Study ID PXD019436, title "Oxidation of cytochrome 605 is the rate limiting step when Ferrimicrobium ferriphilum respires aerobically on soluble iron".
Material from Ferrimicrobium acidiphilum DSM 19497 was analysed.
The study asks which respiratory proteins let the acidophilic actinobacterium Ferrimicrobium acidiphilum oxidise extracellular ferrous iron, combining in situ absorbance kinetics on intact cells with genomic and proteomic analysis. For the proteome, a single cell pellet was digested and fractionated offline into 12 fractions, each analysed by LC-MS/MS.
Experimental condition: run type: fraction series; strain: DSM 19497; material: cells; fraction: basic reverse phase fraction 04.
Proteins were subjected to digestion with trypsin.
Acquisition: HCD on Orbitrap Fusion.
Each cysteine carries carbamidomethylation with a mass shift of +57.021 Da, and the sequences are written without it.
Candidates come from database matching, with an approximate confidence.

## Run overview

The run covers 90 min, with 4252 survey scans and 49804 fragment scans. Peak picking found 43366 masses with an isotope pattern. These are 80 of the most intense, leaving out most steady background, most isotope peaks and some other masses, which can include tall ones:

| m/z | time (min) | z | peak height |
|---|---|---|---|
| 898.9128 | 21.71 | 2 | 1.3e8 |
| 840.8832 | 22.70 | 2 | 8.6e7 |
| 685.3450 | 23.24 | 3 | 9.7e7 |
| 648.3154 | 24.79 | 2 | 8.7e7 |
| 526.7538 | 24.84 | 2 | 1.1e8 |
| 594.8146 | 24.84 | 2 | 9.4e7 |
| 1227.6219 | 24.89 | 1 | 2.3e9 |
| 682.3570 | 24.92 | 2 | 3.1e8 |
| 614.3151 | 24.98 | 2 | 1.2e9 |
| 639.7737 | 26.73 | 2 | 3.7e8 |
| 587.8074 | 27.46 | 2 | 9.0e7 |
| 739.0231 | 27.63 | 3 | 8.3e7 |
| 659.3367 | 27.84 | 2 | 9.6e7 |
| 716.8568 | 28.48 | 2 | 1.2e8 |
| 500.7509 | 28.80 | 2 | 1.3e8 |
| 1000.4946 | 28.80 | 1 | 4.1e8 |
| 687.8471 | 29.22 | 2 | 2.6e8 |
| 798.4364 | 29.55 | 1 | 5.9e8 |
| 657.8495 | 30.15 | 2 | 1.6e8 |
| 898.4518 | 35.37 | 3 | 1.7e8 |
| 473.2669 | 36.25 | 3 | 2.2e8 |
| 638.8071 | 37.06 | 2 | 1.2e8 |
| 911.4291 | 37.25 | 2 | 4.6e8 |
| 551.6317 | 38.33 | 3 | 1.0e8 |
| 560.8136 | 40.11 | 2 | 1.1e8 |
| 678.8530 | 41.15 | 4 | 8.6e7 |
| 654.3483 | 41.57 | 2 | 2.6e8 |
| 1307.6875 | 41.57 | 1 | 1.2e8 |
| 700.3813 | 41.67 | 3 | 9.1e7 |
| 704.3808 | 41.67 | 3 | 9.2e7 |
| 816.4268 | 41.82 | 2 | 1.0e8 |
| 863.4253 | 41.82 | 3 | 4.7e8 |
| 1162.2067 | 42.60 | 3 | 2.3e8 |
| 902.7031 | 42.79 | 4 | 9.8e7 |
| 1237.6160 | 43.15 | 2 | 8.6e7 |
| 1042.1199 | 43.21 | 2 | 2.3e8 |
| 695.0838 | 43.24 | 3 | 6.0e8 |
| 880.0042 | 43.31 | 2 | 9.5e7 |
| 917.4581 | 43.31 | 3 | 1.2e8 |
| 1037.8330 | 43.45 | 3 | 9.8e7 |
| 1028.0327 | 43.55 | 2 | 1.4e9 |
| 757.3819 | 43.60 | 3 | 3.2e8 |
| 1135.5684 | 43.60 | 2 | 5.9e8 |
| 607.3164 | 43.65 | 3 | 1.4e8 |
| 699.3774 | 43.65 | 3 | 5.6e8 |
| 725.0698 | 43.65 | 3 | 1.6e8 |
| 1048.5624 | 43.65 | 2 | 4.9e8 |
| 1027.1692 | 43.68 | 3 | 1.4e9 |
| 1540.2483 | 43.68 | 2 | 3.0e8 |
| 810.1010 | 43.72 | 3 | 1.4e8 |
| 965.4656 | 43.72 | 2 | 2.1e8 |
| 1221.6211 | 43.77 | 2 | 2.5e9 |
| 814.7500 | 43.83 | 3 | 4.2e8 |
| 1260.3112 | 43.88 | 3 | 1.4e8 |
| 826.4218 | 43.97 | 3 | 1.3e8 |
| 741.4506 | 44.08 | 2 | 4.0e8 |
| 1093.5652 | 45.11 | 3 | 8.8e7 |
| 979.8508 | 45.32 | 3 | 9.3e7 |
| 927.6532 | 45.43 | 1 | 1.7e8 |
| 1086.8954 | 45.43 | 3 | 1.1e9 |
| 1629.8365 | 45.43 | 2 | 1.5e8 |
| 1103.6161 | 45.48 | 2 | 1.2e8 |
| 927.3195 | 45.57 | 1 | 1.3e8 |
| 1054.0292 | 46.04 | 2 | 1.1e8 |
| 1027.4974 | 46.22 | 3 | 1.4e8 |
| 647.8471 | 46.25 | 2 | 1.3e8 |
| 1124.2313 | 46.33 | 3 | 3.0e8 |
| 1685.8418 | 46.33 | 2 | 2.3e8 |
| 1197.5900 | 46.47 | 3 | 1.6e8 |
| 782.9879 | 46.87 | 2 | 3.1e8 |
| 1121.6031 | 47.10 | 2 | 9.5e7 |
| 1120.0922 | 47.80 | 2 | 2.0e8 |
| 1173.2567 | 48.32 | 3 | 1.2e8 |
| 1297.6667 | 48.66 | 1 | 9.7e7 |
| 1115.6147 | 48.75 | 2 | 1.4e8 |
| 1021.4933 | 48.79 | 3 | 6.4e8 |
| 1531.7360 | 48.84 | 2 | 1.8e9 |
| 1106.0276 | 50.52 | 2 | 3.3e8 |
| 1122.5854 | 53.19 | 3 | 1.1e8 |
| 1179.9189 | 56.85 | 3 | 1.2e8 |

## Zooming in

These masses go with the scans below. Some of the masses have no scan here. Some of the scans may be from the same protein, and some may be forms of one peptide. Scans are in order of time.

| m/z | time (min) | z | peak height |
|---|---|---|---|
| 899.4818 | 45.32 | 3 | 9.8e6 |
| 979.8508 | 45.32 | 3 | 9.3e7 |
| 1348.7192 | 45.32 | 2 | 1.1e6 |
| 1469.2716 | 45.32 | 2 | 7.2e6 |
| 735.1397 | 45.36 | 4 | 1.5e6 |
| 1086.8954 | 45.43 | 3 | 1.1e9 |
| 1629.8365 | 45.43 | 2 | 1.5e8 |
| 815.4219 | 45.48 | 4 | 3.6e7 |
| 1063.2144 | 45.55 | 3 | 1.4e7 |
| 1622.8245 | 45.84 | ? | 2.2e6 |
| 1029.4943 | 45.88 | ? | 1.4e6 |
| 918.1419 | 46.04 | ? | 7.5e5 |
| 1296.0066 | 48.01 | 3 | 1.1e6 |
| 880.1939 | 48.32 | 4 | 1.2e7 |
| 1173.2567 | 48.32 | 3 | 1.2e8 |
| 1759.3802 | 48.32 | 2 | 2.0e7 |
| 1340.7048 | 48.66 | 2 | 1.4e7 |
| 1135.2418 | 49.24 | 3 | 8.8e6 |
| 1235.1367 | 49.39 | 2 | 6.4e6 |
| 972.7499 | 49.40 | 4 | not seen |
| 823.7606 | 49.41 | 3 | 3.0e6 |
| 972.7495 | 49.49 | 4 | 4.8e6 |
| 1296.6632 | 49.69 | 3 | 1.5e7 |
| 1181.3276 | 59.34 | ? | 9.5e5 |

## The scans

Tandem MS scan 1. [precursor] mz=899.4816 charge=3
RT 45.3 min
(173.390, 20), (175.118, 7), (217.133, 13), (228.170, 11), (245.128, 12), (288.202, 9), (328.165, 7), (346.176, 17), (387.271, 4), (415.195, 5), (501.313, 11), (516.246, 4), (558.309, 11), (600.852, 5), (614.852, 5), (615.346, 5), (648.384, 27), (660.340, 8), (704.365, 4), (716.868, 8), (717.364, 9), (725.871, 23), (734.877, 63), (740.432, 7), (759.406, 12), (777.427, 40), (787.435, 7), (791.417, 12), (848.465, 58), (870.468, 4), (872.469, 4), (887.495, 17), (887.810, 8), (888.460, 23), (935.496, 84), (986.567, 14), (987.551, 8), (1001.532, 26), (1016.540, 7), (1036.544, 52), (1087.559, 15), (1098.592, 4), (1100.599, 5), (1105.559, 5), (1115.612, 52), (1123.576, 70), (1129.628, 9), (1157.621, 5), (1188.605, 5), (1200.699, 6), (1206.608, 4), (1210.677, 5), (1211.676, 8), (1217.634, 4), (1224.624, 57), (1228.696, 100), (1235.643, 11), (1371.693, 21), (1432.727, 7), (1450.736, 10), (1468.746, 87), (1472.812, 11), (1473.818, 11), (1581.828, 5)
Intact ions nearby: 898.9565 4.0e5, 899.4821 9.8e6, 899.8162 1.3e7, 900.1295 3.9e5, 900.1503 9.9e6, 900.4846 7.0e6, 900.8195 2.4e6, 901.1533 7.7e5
Labelled peaks:
175.118	y1+
217.133	int. PF-CO
228.170	b2+
245.128	int. PF
288.202	y2+
328.165	int. PFT-H2O
346.176	int. PFT
387.271	y3+
501.313	y4+
558.309	b10++
614.852	b11++
648.384	y5+
660.340	int. PSLSQF
725.871	y13-H2O++
734.877	y13++
740.432	b7+
777.427	y6+
787.435	b14++
791.417	y14++
848.465	y7+
870.468	b8-NH3+
872.469	b16-H2O++
887.495	b8+
935.496	y8+
986.567	b9+
1036.544	y9+
1098.592	b10-NH3+
1105.559	y10-H2O+
1115.612	b10+
1123.576	y10+
1200.699	a11+
1206.608	y11-H2O+
1210.677	b11-H2O+
1211.676	b11-NH3+
1224.624	y11+
1228.696	b11+
1371.693	y12+
1450.736	y13-H2O+
1468.746	y13+
1472.812	b13+
1473.818	b13+ 13C
1581.828	y14+
Candidate: VKPSLSQFVELPFTSTSAEFNVLR [99%]
From: Periplasmic oligopeptide-binding protein (oppA, A0A0D8FXN5)

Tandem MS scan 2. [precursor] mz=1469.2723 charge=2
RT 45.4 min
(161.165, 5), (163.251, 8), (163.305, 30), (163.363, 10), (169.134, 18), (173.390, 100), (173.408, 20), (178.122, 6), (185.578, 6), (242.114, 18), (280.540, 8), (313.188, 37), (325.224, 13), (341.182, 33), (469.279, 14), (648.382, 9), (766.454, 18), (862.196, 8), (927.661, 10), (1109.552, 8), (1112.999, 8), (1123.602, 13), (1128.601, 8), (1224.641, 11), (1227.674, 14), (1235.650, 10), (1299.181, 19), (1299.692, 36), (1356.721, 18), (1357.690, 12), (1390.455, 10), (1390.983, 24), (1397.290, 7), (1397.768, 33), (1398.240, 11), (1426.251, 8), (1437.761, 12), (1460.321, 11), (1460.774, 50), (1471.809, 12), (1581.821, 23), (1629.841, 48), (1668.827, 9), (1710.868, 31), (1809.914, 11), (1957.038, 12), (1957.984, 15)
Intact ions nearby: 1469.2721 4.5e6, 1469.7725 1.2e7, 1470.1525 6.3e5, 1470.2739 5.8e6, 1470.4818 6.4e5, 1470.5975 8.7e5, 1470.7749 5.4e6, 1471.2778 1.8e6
Relative to scan 1, the neutral mass is about 241.11 Da heavier. The two peak together, so the shorter may have broken off the longer in the ion source. Recurring here: scan 1's y5+, y11+ and y14+. Moved by the same mass: that scan's b2+ to 469.279 (b5+ here), b8+ to 1128.601 (b11+ here), b9+ to 1227.674 (b12+ here), b10+ to 1356.721 (b13+ here).
Labelled peaks:
242.114	b3+
313.188	a4+
325.224	int. PVK
341.182	b4+
469.279	b5+
648.382	y5+
766.454	b8+
1128.601	b11+
1224.641	y11+
1227.674	b12+
1299.181	y23++
1299.692	y23++ 13C
1356.721	b13+
1460.774	p-NH3++
1581.821	y14+
1710.868	y15+
1809.914	y16+
1957.038	y17+
Candidate: SGPVKPSLSQFVELPFTSTSAEFNVLR [90%]
From: Periplasmic oligopeptide-binding protein (oppA, A0A0D8FXN5)

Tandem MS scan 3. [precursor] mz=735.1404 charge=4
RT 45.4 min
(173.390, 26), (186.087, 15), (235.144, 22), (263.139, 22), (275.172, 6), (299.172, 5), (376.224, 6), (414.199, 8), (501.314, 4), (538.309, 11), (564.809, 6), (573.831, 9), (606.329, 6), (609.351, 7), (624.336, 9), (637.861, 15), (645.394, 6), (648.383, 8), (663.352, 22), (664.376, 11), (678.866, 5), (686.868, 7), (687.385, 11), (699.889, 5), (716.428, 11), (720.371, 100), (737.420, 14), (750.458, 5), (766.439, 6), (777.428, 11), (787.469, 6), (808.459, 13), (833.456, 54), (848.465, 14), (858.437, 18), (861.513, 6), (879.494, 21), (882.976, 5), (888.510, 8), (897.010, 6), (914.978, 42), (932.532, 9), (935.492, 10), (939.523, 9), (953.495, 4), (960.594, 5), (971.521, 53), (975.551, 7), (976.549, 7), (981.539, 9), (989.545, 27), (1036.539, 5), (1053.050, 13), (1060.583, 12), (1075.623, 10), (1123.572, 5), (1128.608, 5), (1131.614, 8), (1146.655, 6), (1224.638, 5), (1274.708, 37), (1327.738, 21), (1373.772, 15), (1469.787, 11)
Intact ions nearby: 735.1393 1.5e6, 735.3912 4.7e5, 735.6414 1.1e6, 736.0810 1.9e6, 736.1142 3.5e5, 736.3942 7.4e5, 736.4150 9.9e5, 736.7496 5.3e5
Same neutral mass as scan 2, at another charge and at about the same time. The peaks in common include scan 2's b8+, b11+, y5+ and y11+.
Labelled peaks:
235.144	b5++
501.314	y4+
564.809	b11++
648.383	y5+
678.866	b13++
766.439	b8+
777.428	y6+
848.465	y7+
935.492	y8+
981.539	b10+
1036.539	y9+
1123.572	y10+
1128.608	b11+
1224.638	y11+
1469.787	b14+
Candidate: SGPVKPSLSQFVELPFTSTSAEFNVLR [90%]
From: Periplasmic oligopeptide-binding protein (oppA, A0A0D8FXN5)

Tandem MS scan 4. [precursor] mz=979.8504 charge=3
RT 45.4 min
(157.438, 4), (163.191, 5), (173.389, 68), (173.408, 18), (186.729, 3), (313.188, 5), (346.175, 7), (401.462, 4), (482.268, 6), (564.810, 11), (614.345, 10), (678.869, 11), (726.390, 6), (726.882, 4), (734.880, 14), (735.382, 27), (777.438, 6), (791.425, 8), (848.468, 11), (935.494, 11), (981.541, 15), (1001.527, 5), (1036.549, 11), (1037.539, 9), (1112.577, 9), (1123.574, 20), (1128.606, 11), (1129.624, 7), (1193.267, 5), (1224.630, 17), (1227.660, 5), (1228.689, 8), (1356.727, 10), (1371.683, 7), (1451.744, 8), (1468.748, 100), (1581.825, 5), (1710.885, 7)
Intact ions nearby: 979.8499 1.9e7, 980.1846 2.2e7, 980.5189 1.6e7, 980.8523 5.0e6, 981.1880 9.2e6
The same neutral mass as scan 2, at another charge and at about the same time. Shared peaks include that scan's b11+, b12+, b13+, y11+, y14+ and y15+.
Labelled peaks:
313.188	int. KPS
482.268	b10-H2O++
564.810	b11++
614.345	b12++
678.869	b13++
726.390	b14-H2O++
726.882	b14-NH3++
734.880	y13++
777.438	y6+
791.425	y14++
848.468	y7+
935.494	y8+
981.541	b10+
1036.549	y9+
1123.574	y10+
1128.606	b11+
1224.630	y11+
1227.660	b12+
1356.727	b13+
1371.683	y12+
1451.744	y13-NH3+
1468.748	y13+
1581.825	y14+
1710.885	y15+
Candidate: SGPVKPSLSQFVELPFTSTSAEFNVLR [90%]
From: Periplasmic oligopeptide-binding protein (oppA, A0A0D8FXN5)

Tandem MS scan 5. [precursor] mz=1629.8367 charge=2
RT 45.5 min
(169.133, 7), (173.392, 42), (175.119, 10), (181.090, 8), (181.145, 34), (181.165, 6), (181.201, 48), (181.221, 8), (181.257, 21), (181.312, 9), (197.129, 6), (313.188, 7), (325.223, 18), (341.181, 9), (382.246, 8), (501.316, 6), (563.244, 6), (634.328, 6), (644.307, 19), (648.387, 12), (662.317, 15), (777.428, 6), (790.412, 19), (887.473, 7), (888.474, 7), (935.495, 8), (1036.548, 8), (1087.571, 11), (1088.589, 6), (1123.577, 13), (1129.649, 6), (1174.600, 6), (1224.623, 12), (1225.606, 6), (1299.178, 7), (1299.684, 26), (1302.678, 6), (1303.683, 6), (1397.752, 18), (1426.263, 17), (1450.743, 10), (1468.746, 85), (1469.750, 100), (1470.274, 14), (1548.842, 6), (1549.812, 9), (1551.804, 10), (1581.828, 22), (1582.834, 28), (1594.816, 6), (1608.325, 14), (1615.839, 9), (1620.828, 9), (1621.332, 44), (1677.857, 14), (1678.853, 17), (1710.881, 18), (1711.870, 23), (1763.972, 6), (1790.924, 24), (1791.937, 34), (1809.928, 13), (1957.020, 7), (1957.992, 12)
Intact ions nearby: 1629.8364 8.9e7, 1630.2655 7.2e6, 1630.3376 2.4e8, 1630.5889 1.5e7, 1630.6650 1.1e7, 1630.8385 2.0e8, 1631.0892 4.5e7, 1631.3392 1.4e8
Against scan 3, the neutral mass is about 321.13 Da heavier. Recurring here: that scan's y4+, y5+, y6+, y8+, y9+, y10+ and y11+. Shifted by that mass: scan 3's b8+ to 1087.571 (b11+ here), b10+ to 1302.678 (b13+ here), b14+ to 1790.924 (b17+ here).
Labelled peaks:
169.133	int. PV-CO
175.119	y1+
197.129	int. PV
313.188	int. KPS
325.223	int. PVK
341.181	int. SGPV
382.246	int. GPVK
501.316	y4+
563.244	b6+
644.307	b7-H2O+
648.387	y5+
662.317	b7+
777.428	y6+
790.412	b8+
887.473	b9+
888.474	b9+ 13C
935.495	y8+
1036.548	y9+
1087.571	b11+
1123.577	y10+
1174.600	b12+
1224.623	y11+
1299.178	y23++
1302.678	b13+
1303.683	b13+ 13C
1450.743	y13-H2O+
1468.746	y13+
1469.750	y13+ 13C
1581.828	y14+
1582.834	y14+ 13C
1620.828	p-H2O++
1621.332	p-NH3++
1677.857	b16+
1678.853	b16+ 13C
1710.881	y15+
1711.870	y15+ 13C
1790.924	b17+
1791.937	y16-H2O+
1809.928	y16+
1957.020	y17+
Candidate: ASYSGPVKPSLSQFVELPFTSTSAEFNVLR [99%]
From: Periplasmic oligopeptide-binding protein (oppA, A0A0D8FXN5)

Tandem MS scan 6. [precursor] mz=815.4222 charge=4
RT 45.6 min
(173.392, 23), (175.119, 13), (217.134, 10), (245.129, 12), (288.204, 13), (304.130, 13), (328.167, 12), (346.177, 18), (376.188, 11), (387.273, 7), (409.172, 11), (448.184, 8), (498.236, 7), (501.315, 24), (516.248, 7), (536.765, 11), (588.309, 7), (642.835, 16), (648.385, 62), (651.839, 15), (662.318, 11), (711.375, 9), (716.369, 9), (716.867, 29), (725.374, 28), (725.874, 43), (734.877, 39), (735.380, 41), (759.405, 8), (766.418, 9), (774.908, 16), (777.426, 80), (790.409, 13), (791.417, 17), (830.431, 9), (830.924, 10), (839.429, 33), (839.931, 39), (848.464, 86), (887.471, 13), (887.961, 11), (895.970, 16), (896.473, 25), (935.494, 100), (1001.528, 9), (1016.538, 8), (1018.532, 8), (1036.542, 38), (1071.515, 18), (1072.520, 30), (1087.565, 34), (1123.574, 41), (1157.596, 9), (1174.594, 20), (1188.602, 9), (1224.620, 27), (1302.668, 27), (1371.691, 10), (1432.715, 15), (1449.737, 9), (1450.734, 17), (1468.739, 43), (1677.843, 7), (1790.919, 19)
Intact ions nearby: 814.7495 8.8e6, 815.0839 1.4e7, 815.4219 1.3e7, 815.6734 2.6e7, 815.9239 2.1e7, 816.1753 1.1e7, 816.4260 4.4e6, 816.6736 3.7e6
Same neutral mass as scan 5, at another charge and at about the same time. Shared peaks include scan 5's y4+, y5+, y6+, y8+, y9+, y10+, y11+ and y13+.
Labelled peaks:
175.119	y1+
217.134	int. PF-CO
245.129	int. PF
288.204	y2+
304.130	b3-H2O+
328.167	int. PFT-H2O
346.177	int. PFT
376.188	int. FVE
387.273	y3+
409.172	b4+
448.184	b5-H2O+
501.315	y4+
642.835	b13-H2O++
648.385	y5+
651.839	b13++
662.318	b7+
716.369	b14-H2O++
716.867	b14-NH3++
725.374	b14++
725.874	y13-H2O++
734.877	y13++
735.380	y13++ 13C
774.908	b15++
777.426	y6+
790.409	b8+
791.417	y14++
830.431	b16-H2O++
839.429	b16++
839.931	b16++ 13C
848.464	y7+
887.471	b9+
895.970	b17++
896.473	y16-H2O++
935.494	y8+
1018.532	y9-H2O+
1036.542	y9+
1123.574	y10+
1224.620	y11+
1302.668	b13+
1371.691	y12+
1432.715	b14-NH3+
1449.737	b14+
1450.734	y13-H2O+
1468.739	y13+
1677.843	b16+
1790.919	b17+
Candidate: ASYSGPVKPSLSQFVELPFTSTSAEFNVLR [99%]
From: Periplasmic oligopeptide-binding protein (oppA, A0A0D8FXN5)

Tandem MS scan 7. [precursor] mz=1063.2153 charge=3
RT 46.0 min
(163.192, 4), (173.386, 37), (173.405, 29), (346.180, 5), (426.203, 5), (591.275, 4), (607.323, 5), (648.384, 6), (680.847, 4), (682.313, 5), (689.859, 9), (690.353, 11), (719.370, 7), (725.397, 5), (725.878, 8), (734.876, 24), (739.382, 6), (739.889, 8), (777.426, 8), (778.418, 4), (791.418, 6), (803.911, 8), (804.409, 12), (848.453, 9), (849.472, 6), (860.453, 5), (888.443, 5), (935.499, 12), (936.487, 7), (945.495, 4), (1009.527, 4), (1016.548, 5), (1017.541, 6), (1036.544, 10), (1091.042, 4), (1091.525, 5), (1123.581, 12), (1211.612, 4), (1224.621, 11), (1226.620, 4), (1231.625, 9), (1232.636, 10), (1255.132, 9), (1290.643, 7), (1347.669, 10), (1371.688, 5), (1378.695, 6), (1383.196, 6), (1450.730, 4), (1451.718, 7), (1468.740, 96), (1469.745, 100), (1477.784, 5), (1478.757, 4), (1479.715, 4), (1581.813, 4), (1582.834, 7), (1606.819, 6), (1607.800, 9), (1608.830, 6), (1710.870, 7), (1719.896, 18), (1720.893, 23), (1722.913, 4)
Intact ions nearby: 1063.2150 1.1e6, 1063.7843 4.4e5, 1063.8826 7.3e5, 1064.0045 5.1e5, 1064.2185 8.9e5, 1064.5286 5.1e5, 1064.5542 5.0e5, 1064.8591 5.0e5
Relative to scan 5, the neutral mass is about 71.03 Da lighter. The peaks in common include that scan's y6+, y8+, y9+, y10+, y11+, y13+, y14+ and y15+. Shifted by that mass: scan 5's b7+ to 591.275 (b6+ here), b8+ to 719.370 (b7+ here), b11+ to 1016.548 (b10+ here), b13+ to 1231.625 (b12+ here), b16+ to 1606.819 (b15+ here).
Labelled peaks:
591.275	b6+
607.323	b12-H2O++
648.384	y5+
680.847	b13-H2O++
689.859	b13++
719.370	b7+
725.878	y13-H2O++
734.876	y13++
739.382	b14++
739.889	b14++ 13C
777.426	y6+
791.418	y14++
803.911	b15++
804.409	b15++ 13C
848.453	y7+
860.453	b16++
935.499	y8+
1016.548	b10+
1036.544	y9+
1123.581	y10+
1224.621	y11+
1226.620	y22-NH3++
1231.625	b12+
1232.636	b12+ 13C
1371.688	y12+
1378.695	b13+
1450.730	b27++
1451.718	y13-NH3+
1468.740	y13+
1469.745	y13+ 13C
1477.784	b14+
1581.813	y14+
1606.819	b15+
1710.870	y15+
1719.896	b16+
1720.893	b16+ 13C
Candidate: SYSGPVKPSLSQFVELPFTSTSAEFNVLR [99%]
From: Periplasmic oligopeptide-binding protein (oppA, A0A0D8FXN5)

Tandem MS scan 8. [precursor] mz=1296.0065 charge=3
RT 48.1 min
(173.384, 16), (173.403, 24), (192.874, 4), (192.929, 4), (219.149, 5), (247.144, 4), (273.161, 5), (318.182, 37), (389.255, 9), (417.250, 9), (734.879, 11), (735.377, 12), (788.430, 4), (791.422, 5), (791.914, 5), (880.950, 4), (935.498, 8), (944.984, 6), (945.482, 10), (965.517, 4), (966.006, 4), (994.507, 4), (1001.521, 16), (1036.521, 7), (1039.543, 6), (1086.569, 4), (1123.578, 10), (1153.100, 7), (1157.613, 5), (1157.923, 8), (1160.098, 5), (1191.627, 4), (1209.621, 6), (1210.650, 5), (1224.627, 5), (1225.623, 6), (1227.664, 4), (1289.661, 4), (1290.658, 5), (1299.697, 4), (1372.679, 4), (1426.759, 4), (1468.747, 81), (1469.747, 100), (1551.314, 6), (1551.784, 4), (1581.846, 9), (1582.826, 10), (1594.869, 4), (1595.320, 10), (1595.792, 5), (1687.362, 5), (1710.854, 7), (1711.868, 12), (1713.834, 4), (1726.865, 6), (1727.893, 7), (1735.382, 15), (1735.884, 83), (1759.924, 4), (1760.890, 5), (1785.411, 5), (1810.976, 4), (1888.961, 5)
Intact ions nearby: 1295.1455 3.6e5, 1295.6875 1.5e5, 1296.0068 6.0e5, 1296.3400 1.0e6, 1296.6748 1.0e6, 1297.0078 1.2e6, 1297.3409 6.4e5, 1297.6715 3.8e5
Relative to scan 6, the neutral mass is about 627.34 Da heavier. Shared peaks include that scan's y8+, y10+, y11+, y13+, y13++ and y14++. Shifted by that mass, divided by the ion's charge: scan 6's b4+ to 1036.521 (b10+ here), b7+ to 1289.661 (b13+ here), b13++ to 965.517 (b19++ here), b16++ to 1153.100 (b22++ here), b17++ to 1209.621 (b23++ here).
Labelled peaks:
318.182	b3+
389.255	a4+
417.250	b4+
734.879	y13++
735.377	y13++ 13C
791.422	y14++
935.498	y8+
965.517	b19++
1036.521	b10+
1086.569	y19++
1123.578	y10+
1153.100	b22++
1209.621	b23++
1224.627	y11+
1225.623	y11+ 13C
1289.661	b13+
1290.658	y23-NH3++
1468.747	y13+
1469.747	y13+ 13C
1581.846	y14+
1710.854	y15+
1711.868	y15+ 13C
1726.865	y32-NH3++
1735.382	y32++
Candidate: AVFVPNASYSGPVKPSLSQFVELPFTSTSAEFNVLR [90%]
From: Periplasmic oligopeptide-binding protein (oppA, A0A0D8FXN5)

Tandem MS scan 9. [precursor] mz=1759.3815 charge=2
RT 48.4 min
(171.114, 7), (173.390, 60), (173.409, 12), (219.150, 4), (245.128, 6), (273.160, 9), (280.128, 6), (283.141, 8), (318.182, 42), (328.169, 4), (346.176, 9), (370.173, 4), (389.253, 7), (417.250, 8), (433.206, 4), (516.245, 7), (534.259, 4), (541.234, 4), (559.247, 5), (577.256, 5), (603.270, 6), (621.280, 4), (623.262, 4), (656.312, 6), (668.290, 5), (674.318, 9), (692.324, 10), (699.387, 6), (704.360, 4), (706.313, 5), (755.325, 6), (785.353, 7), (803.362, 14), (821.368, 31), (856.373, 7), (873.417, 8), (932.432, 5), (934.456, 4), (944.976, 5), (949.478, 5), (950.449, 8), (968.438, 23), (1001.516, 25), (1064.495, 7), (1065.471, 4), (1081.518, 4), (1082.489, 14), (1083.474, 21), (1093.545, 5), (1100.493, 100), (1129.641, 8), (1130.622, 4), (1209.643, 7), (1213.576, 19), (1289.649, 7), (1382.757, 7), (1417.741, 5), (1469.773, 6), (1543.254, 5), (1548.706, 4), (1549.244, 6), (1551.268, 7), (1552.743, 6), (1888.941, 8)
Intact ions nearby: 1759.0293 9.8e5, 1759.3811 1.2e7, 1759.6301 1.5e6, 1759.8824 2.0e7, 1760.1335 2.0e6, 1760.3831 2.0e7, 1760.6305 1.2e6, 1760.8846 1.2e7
Compared with scan 8, the neutral mass is about 368.25 Da lighter. Recurring here: scan 8's b3+, b4+, b13+ and b23++. Shifted by that mass, divided by the ion's charge: that scan's y10+ to 755.325 (y7+ here), y11+ to 856.373 (y8+ here), y13+ to 1100.493 (y10+ here), y14+ to 1213.576 (y11+ here), y32++ to 1551.268 (y29++ here).
Labelled peaks:
171.114	b2+
245.128	int. PF
280.128	y2+
283.141	int. PNA
318.182	b3+
328.169	int. PFT-H2O
346.176	int. PFT
370.173	int. PNAS
389.253	a4+
417.250	b4+
534.259	int. PFTST
668.290	y6+
699.387	b7+
755.325	y7+
856.373	y8+
949.478	b9+
1082.489	y10-H2O+
1083.474	y10-NH3+
1093.545	b11+
1100.493	y10+
1209.643	b23++
1213.576	y11+
1289.649	b13+
1417.741	b14+
1551.268	y29++
Candidate: AVFVPNASYSGPVKPSLSQFVELPFTSTSAEFN [90%]
From: Periplasmic oligopeptide-binding protein (oppA, A0A0D8FXN5)

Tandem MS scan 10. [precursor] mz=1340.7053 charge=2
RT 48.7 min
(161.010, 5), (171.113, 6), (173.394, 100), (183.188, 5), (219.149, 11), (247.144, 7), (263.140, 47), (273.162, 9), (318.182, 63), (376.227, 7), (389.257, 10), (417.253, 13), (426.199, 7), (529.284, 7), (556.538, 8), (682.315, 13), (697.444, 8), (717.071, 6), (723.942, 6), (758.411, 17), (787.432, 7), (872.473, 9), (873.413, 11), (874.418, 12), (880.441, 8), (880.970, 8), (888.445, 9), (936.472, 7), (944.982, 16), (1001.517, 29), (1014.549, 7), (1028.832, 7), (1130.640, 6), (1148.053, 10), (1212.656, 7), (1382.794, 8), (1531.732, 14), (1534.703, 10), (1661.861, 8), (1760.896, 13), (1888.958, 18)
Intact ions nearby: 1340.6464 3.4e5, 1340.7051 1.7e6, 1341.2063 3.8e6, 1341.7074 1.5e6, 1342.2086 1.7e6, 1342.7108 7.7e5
Relative to scan 9, this peptide measures about 837.35 Da lighter. Shared peaks include that scan's b2+, b3+ and b4+. Moved by the same mass: that scan's y10+ to 263.140 (y2+ here), y11+ to 376.227 (y3+ here).
Labelled peaks:
171.113	b2+
263.140	y2+
318.182	b3+
376.227	y3+
389.257	a4+
417.253	b4+
Candidate: AVFVPNASYSGPVKPSLSQFVELPF [60%]
From: Periplasmic oligopeptide-binding protein (oppA, A0A0D8FXN5), if the peptide is right

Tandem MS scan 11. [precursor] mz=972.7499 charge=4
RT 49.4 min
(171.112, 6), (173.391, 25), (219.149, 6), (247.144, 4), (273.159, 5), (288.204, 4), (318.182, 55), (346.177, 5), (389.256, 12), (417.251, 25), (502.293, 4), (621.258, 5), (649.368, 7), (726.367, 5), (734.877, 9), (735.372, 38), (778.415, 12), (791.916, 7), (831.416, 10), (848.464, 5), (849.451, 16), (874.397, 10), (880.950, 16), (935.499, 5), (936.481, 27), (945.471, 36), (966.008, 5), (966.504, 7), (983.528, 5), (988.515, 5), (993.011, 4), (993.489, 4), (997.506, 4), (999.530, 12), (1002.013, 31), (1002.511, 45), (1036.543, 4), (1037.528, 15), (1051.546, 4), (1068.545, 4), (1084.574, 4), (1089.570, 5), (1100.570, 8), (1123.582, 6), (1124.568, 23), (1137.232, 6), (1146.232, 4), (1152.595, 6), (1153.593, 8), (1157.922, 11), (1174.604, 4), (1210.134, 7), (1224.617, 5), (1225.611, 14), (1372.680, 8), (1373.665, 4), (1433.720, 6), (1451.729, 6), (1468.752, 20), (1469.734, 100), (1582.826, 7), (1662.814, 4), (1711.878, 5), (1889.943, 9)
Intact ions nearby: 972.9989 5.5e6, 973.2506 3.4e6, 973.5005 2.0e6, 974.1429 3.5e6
Labelled peaks:
171.112	b2+
219.149	int. VF-CO
247.144	int. VF
288.204	y2+
318.182	b3+
346.177	int. PFT
389.256	a4+
417.251	b4+
502.293	y4+
621.258	int. PN(+0.98)ASYS
649.368	y5+
726.367	y13-H2O++
735.372	y13++
778.415	y6+
791.916	y14++
849.451	y7+
936.481	y8+
966.008	b19++
966.504	b19++ 13C
1037.528	y9+
1124.568	y10+
1153.593	b22++
1157.922	y32+++
1210.134	b23++
1225.611	y11+
1372.680	y12+
1451.729	y13-H2O+
1469.734	y13+
1582.826	y14+
1711.878	y15+
Candidate: AVFVPN(+0.98)ASYSGPVKPSLSQFVELPFTSTSAEFN(+0.98)VLR [40%]; AVFVPNASYSGPVKPSLSQ(+0.98)FVELPFTSTSAEFN(+0.98)VLR [40%]
The peaks do not settle the modification site.
From: Periplasmic oligopeptide-binding protein (oppA, A0A0D8FXN5), if the peptide is right

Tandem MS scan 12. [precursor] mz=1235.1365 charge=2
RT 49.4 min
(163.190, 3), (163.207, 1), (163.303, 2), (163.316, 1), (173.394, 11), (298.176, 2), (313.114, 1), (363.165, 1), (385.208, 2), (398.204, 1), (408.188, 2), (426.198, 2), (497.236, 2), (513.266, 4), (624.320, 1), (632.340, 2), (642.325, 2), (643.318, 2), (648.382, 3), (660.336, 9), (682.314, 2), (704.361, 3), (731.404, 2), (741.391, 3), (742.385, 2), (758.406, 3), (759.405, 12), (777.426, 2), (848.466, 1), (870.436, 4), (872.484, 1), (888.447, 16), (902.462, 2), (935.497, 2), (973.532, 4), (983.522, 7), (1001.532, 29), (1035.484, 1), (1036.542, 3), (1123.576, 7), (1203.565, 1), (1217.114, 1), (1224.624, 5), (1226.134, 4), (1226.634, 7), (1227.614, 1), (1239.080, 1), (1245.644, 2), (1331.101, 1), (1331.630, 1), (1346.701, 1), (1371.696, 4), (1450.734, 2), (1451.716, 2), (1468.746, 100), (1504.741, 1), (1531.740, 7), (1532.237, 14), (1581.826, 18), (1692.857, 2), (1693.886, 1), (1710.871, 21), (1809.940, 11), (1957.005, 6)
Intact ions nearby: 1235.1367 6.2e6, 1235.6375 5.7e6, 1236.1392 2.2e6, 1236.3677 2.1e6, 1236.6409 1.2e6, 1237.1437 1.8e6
Compared with scan 1, the neutral mass is about 227.16 Da lighter. Shared peaks include scan 1's y7+, y8+, y9+, y10+, y11+, y12+, y13+ and y14+. Moved by the same mass: scan 1's b7+ to 513.266 (b5+ here), b8+ to 660.336 (b6+ here), b9+ to 759.405 (b7+ here), b10+ to 888.447 (b8+ here), b11+ to 1001.532 (b9+ here).
Labelled peaks:
298.176	b3+
363.165	int. SQF
385.208	b4+
513.266	b5+
632.340	a6+
642.325	b6-H2O+
648.382	y5+
660.336	b6+
741.391	b7-H2O+
742.385	b7-NH3+
759.405	b7+
777.426	y6+
848.466	y7+
870.436	b8-H2O+
888.447	b8+
935.497	y8+
973.532	a9+
983.522	b9-H2O+
1001.532	b9+
1036.542	y9+
1123.576	y10+
1224.624	y11+
1226.134	p-H2O++
1226.634	p-NH3++
1245.644	b11+
1346.701	b12+
1371.696	y12+
1450.734	y13-H2O+
1451.716	y13-NH3+
1468.746	y13+
1581.826	y14+
1692.857	b16+
1710.871	y15+
1809.940	y16+
1957.005	y17+
Candidate: PSLSQFVELPFTSTSAEFNVLR [99%]
From: Periplasmic oligopeptide-binding protein (oppA, A0A0D8FXN5)

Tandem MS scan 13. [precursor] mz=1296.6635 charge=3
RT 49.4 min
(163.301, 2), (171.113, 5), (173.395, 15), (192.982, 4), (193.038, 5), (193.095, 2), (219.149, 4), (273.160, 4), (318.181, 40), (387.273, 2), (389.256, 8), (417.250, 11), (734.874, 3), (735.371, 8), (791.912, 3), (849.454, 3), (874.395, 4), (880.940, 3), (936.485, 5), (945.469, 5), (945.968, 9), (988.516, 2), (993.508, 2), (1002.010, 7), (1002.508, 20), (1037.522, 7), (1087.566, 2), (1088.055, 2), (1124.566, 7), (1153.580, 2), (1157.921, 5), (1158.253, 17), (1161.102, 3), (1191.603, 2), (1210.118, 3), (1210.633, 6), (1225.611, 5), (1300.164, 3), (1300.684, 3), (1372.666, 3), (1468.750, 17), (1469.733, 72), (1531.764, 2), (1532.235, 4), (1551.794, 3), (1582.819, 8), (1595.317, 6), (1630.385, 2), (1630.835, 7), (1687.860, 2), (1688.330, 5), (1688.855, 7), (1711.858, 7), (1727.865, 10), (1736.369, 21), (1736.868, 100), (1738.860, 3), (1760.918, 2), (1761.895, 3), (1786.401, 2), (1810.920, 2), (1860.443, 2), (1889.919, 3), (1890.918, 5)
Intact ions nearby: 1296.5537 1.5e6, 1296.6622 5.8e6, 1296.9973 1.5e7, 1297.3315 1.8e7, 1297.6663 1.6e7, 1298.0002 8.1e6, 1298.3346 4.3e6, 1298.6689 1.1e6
Compared with scan 8, the neutral mass is about 1.97 Da heavier. The peaks in common include scan 8's b3+ and b4+. Shifted by that mass, divided by the ion's charge: that scan's y32++ to 1736.369.
Labelled peaks:
171.113	b2+
318.181	b3+
387.273	y3+
389.256	a4+
417.250	b4+
735.371	y13++
791.912	y14++
849.454	y7+
936.485	y8+
1037.522	y9+
1124.566	y10+
1153.580	b22++
1210.118	b23++
1225.611	y11+
1300.164	y23++
1372.666	y12+
1469.733	y13+
1551.794	y28++
1582.819	y14+
1595.317	y29++
1630.835	y30++
1687.860	y31++
1711.858	y15+
1727.865	y32-NH3++
1736.369	y32++
1810.920	y16+
Candidate: AVFVPNASYSGPVKPSLSQ(+0.98)FVELPFTSTSAEFN(+0.98)VLR [90%]
From: Periplasmic oligopeptide-binding protein (oppA, A0A0D8FXN5)

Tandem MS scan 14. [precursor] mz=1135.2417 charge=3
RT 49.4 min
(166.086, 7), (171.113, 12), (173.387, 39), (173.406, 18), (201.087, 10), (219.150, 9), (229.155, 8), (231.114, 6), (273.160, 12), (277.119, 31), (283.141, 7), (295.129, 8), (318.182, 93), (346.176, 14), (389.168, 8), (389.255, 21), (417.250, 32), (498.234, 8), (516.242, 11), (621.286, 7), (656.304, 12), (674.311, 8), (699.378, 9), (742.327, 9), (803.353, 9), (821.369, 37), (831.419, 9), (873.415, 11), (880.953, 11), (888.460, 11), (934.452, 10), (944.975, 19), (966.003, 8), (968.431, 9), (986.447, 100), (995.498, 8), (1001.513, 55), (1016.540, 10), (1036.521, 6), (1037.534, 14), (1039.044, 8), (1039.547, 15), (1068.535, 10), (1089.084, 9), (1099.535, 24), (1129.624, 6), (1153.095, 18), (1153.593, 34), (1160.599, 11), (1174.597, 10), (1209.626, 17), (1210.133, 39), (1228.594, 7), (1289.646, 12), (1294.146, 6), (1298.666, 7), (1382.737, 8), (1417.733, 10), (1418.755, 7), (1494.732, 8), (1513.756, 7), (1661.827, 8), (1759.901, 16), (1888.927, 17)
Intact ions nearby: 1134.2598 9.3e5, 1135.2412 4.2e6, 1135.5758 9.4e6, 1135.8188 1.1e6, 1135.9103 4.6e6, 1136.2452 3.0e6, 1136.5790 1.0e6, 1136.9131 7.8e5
Compared with scan 9, this peptide measures about 114.05 Da lighter. Recurring here: scan 9's b2+, b3+, b4+, b7+, b13+, b14+ and b23++. Shifted by that mass: that scan's y2+ to 166.086 (y1+ here), y8+ to 742.327 (y7+ here), y10+ to 986.447 (y9+ here), y11+ to 1099.535 (y10+ here).
Labelled peaks:
166.086	y1+
171.113	b2+
277.119	y2-H2O+
283.141	int. PNA
295.129	y2+
318.182	b3+
346.176	int. PFT
389.168	int. TSAE
389.255	a4+
417.250	b4+
621.286	int. PFTSTS
699.378	b7+
742.327	y7+
968.431	y9-H2O+
986.447	y9+
1036.521	b10+
1039.044	b20++
1039.547	b20++ 13C
1099.535	y10+
1153.095	b22++
1153.593	b22++ 13C
1209.626	b23++
1210.133	b23++ 13C
1289.646	b13+
1417.733	b14+
Candidate: AVFVPNASYSGPVKPSLSQFVELPFTSTSAEF [90%]
From: Periplasmic oligopeptide-binding protein (oppA, A0A0D8FXN5)

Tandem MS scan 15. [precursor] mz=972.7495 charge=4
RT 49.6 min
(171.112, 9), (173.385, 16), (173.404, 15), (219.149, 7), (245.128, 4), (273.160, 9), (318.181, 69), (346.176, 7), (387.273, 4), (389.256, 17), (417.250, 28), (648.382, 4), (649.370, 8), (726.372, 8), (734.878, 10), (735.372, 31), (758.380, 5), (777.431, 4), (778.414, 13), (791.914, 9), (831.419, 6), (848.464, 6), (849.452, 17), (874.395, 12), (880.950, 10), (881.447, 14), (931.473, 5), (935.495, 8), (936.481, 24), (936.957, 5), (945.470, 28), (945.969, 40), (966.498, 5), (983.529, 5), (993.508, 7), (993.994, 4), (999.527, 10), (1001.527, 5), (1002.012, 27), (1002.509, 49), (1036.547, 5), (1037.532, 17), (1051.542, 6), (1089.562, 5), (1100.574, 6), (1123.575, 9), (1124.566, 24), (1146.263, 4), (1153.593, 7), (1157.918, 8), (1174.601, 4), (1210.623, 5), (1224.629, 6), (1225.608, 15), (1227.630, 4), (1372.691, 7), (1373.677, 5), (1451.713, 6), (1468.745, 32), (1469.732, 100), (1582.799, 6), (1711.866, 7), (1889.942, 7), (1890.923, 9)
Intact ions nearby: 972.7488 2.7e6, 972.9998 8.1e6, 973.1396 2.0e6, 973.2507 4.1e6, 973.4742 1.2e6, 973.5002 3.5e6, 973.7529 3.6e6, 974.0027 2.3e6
The same neutral mass as scan 13, in a different charge state and at about the same time. Shared peaks include scan 13's y10+, y11+, y12+, y13+, y13++, y14+, y14++ and y15+.
Labelled peaks:
171.112	b2+
245.128	int. PF
318.181	b3+
346.176	int. PFT
387.273	y3+
389.256	a4+
417.250	b4+
649.370	y5+
726.372	y13-H2O++
735.372	y13++
778.414	y6+
791.914	y14++
849.452	y7+
931.473	b9-H2O+
936.481	y8+
1037.532	y9+
1124.566	y10+
1153.593	b22++
1157.918	y32+++
1225.608	y11+
1372.691	y12+
1451.713	y13-H2O+
1469.732	y13+
1582.799	y14+
1711.866	y15+
Candidate: AVFVPNASYSGPVKPSLSQ(+0.98)FVELPFTSTSAEFN(+0.98)VLR [60%]; AVFVPN(+0.98)ASYSGPVKPSLSQFVELPFTSTSAEFN(+0.98)VLR [10%]
The peaks do not settle the modification site.
From: Periplasmic oligopeptide-binding protein (oppA, A0A0D8FXN5), if the peptide is right

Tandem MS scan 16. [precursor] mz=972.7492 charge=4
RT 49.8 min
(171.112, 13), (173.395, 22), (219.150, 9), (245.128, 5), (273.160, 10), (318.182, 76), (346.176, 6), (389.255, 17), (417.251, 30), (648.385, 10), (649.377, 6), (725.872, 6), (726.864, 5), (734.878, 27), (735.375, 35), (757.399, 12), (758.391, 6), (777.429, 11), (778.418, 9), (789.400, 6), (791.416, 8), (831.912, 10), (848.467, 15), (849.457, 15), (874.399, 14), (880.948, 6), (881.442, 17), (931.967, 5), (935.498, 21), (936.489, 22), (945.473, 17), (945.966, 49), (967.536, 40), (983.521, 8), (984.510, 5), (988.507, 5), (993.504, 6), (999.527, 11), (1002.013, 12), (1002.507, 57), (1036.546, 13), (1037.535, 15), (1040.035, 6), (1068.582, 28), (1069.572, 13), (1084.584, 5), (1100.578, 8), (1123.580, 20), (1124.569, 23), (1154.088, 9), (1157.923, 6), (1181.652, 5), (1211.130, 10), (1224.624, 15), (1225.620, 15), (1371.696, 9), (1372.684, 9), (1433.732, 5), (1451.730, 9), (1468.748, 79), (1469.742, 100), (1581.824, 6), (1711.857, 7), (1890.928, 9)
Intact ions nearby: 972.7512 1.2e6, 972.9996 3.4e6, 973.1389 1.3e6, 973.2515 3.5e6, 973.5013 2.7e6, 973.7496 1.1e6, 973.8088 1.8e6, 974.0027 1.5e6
Same neutral mass as scan 13, in a different charge state and at about the same time. A modification may sit on another residue here, which would move the fragments between the two sites. Recurring here: that scan's b2+, b3+ and b4+.
Labelled peaks:
171.112	b2+
245.128	int. PF
318.182	b3+
346.176	int. PFT
389.255	a4+
417.251	b4+
648.385	y5+
725.872	y13-H2O++
734.878	y13++
735.375	y13++ 13C
758.391	b15++
777.429	y6+
791.416	y14++
848.467	y7+
849.457	b17-H2O++
935.498	y8+
1036.546	y9+
1040.035	b20++
1123.580	y10+
1154.088	b22++
1157.923	y32+++
1224.624	y11+
1225.620	y11+ 13C
1371.696	y12+
1451.730	y13-NH3+
1468.748	y13+
1469.742	y13+ 13C
1581.824	y14+
Candidate: AVFVPN(+0.98)ASYSGPVKPSLSQ(+0.98)FVELPFTSTSAEFNVLR [70%]
From: Periplasmic oligopeptide-binding protein (oppA, A0A0D8FXN5), if the peptide is right

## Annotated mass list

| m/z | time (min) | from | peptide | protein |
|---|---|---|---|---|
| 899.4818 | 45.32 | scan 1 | VKPSLSQFVELPFTSTSAEFNVLR | oppA |
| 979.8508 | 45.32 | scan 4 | SGPVKPSLSQFVELPFTSTSAEFNVLR | oppA |
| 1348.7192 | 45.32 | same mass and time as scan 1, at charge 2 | VKPSLSQFVELPFTSTSAEFNVLR | oppA |
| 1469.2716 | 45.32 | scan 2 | SGPVKPSLSQFVELPFTSTSAEFNVLR | oppA |
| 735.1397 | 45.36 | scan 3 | SGPVKPSLSQFVELPFTSTSAEFNVLR | oppA |
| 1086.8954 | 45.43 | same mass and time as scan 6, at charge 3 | ASYSGPVKPSLSQFVELPFTSTSAEFNVLR | oppA |
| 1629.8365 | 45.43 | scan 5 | ASYSGPVKPSLSQFVELPFTSTSAEFNVLR | oppA |
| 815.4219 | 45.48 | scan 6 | ASYSGPVKPSLSQFVELPFTSTSAEFNVLR | oppA |
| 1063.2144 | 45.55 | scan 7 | SYSGPVKPSLSQFVELPFTSTSAEFNVLR | oppA |
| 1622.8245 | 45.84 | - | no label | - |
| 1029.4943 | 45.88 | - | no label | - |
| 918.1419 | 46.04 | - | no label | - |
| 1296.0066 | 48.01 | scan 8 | AVFVPNASYSGPVKPSLSQFVELPFTSTSAEFNVLR | oppA |
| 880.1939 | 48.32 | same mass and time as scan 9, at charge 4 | AVFVPNASYSGPVKPSLSQFVELPFTSTSAEFN | oppA |
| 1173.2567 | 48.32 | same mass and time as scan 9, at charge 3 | AVFVPNASYSGPVKPSLSQFVELPFTSTSAEFN | oppA |
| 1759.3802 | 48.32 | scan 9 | AVFVPNASYSGPVKPSLSQFVELPFTSTSAEFN | oppA |
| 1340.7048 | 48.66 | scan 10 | AVFVPNASYSGPVKPSLSQFVELPF (uncertain) | oppA, if the peptide is right |
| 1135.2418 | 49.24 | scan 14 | AVFVPNASYSGPVKPSLSQFVELPFTSTSAEF | oppA |
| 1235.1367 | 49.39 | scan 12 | PSLSQFVELPFTSTSAEFNVLR | oppA |
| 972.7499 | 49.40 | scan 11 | AVFVPN(+0.98)ASYSGPVKPSLSQFVELPFTSTSAEFN(+0.98)VLR (only a guess) | oppA, if the peptide is right |
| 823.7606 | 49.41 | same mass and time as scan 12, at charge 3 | PSLSQFVELPFTSTSAEFNVLR | oppA |
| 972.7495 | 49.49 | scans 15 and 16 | AVFVPN(+0.98)ASYSGPVKPSLSQ(+0.98)FVELPFTSTSAEFNVLR (uncertain) | oppA, if the peptide is right |
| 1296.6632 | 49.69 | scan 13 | AVFVPNASYSGPVKPSLSQ(+0.98)FVELPFTSTSAEFN(+0.98)VLR | oppA |
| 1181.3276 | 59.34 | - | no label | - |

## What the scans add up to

- Scans 1, 2, 3, 4, 5, 6, 7, 8, 9, 12, 13 and 14: 8 peptides of Periplasmic oligopeptide-binding protein (oppA, A0A0D8FXN5). These scans cover residues 278-313 of its 626 residues. Scans 10, 11, 15 and 16 may belong here too.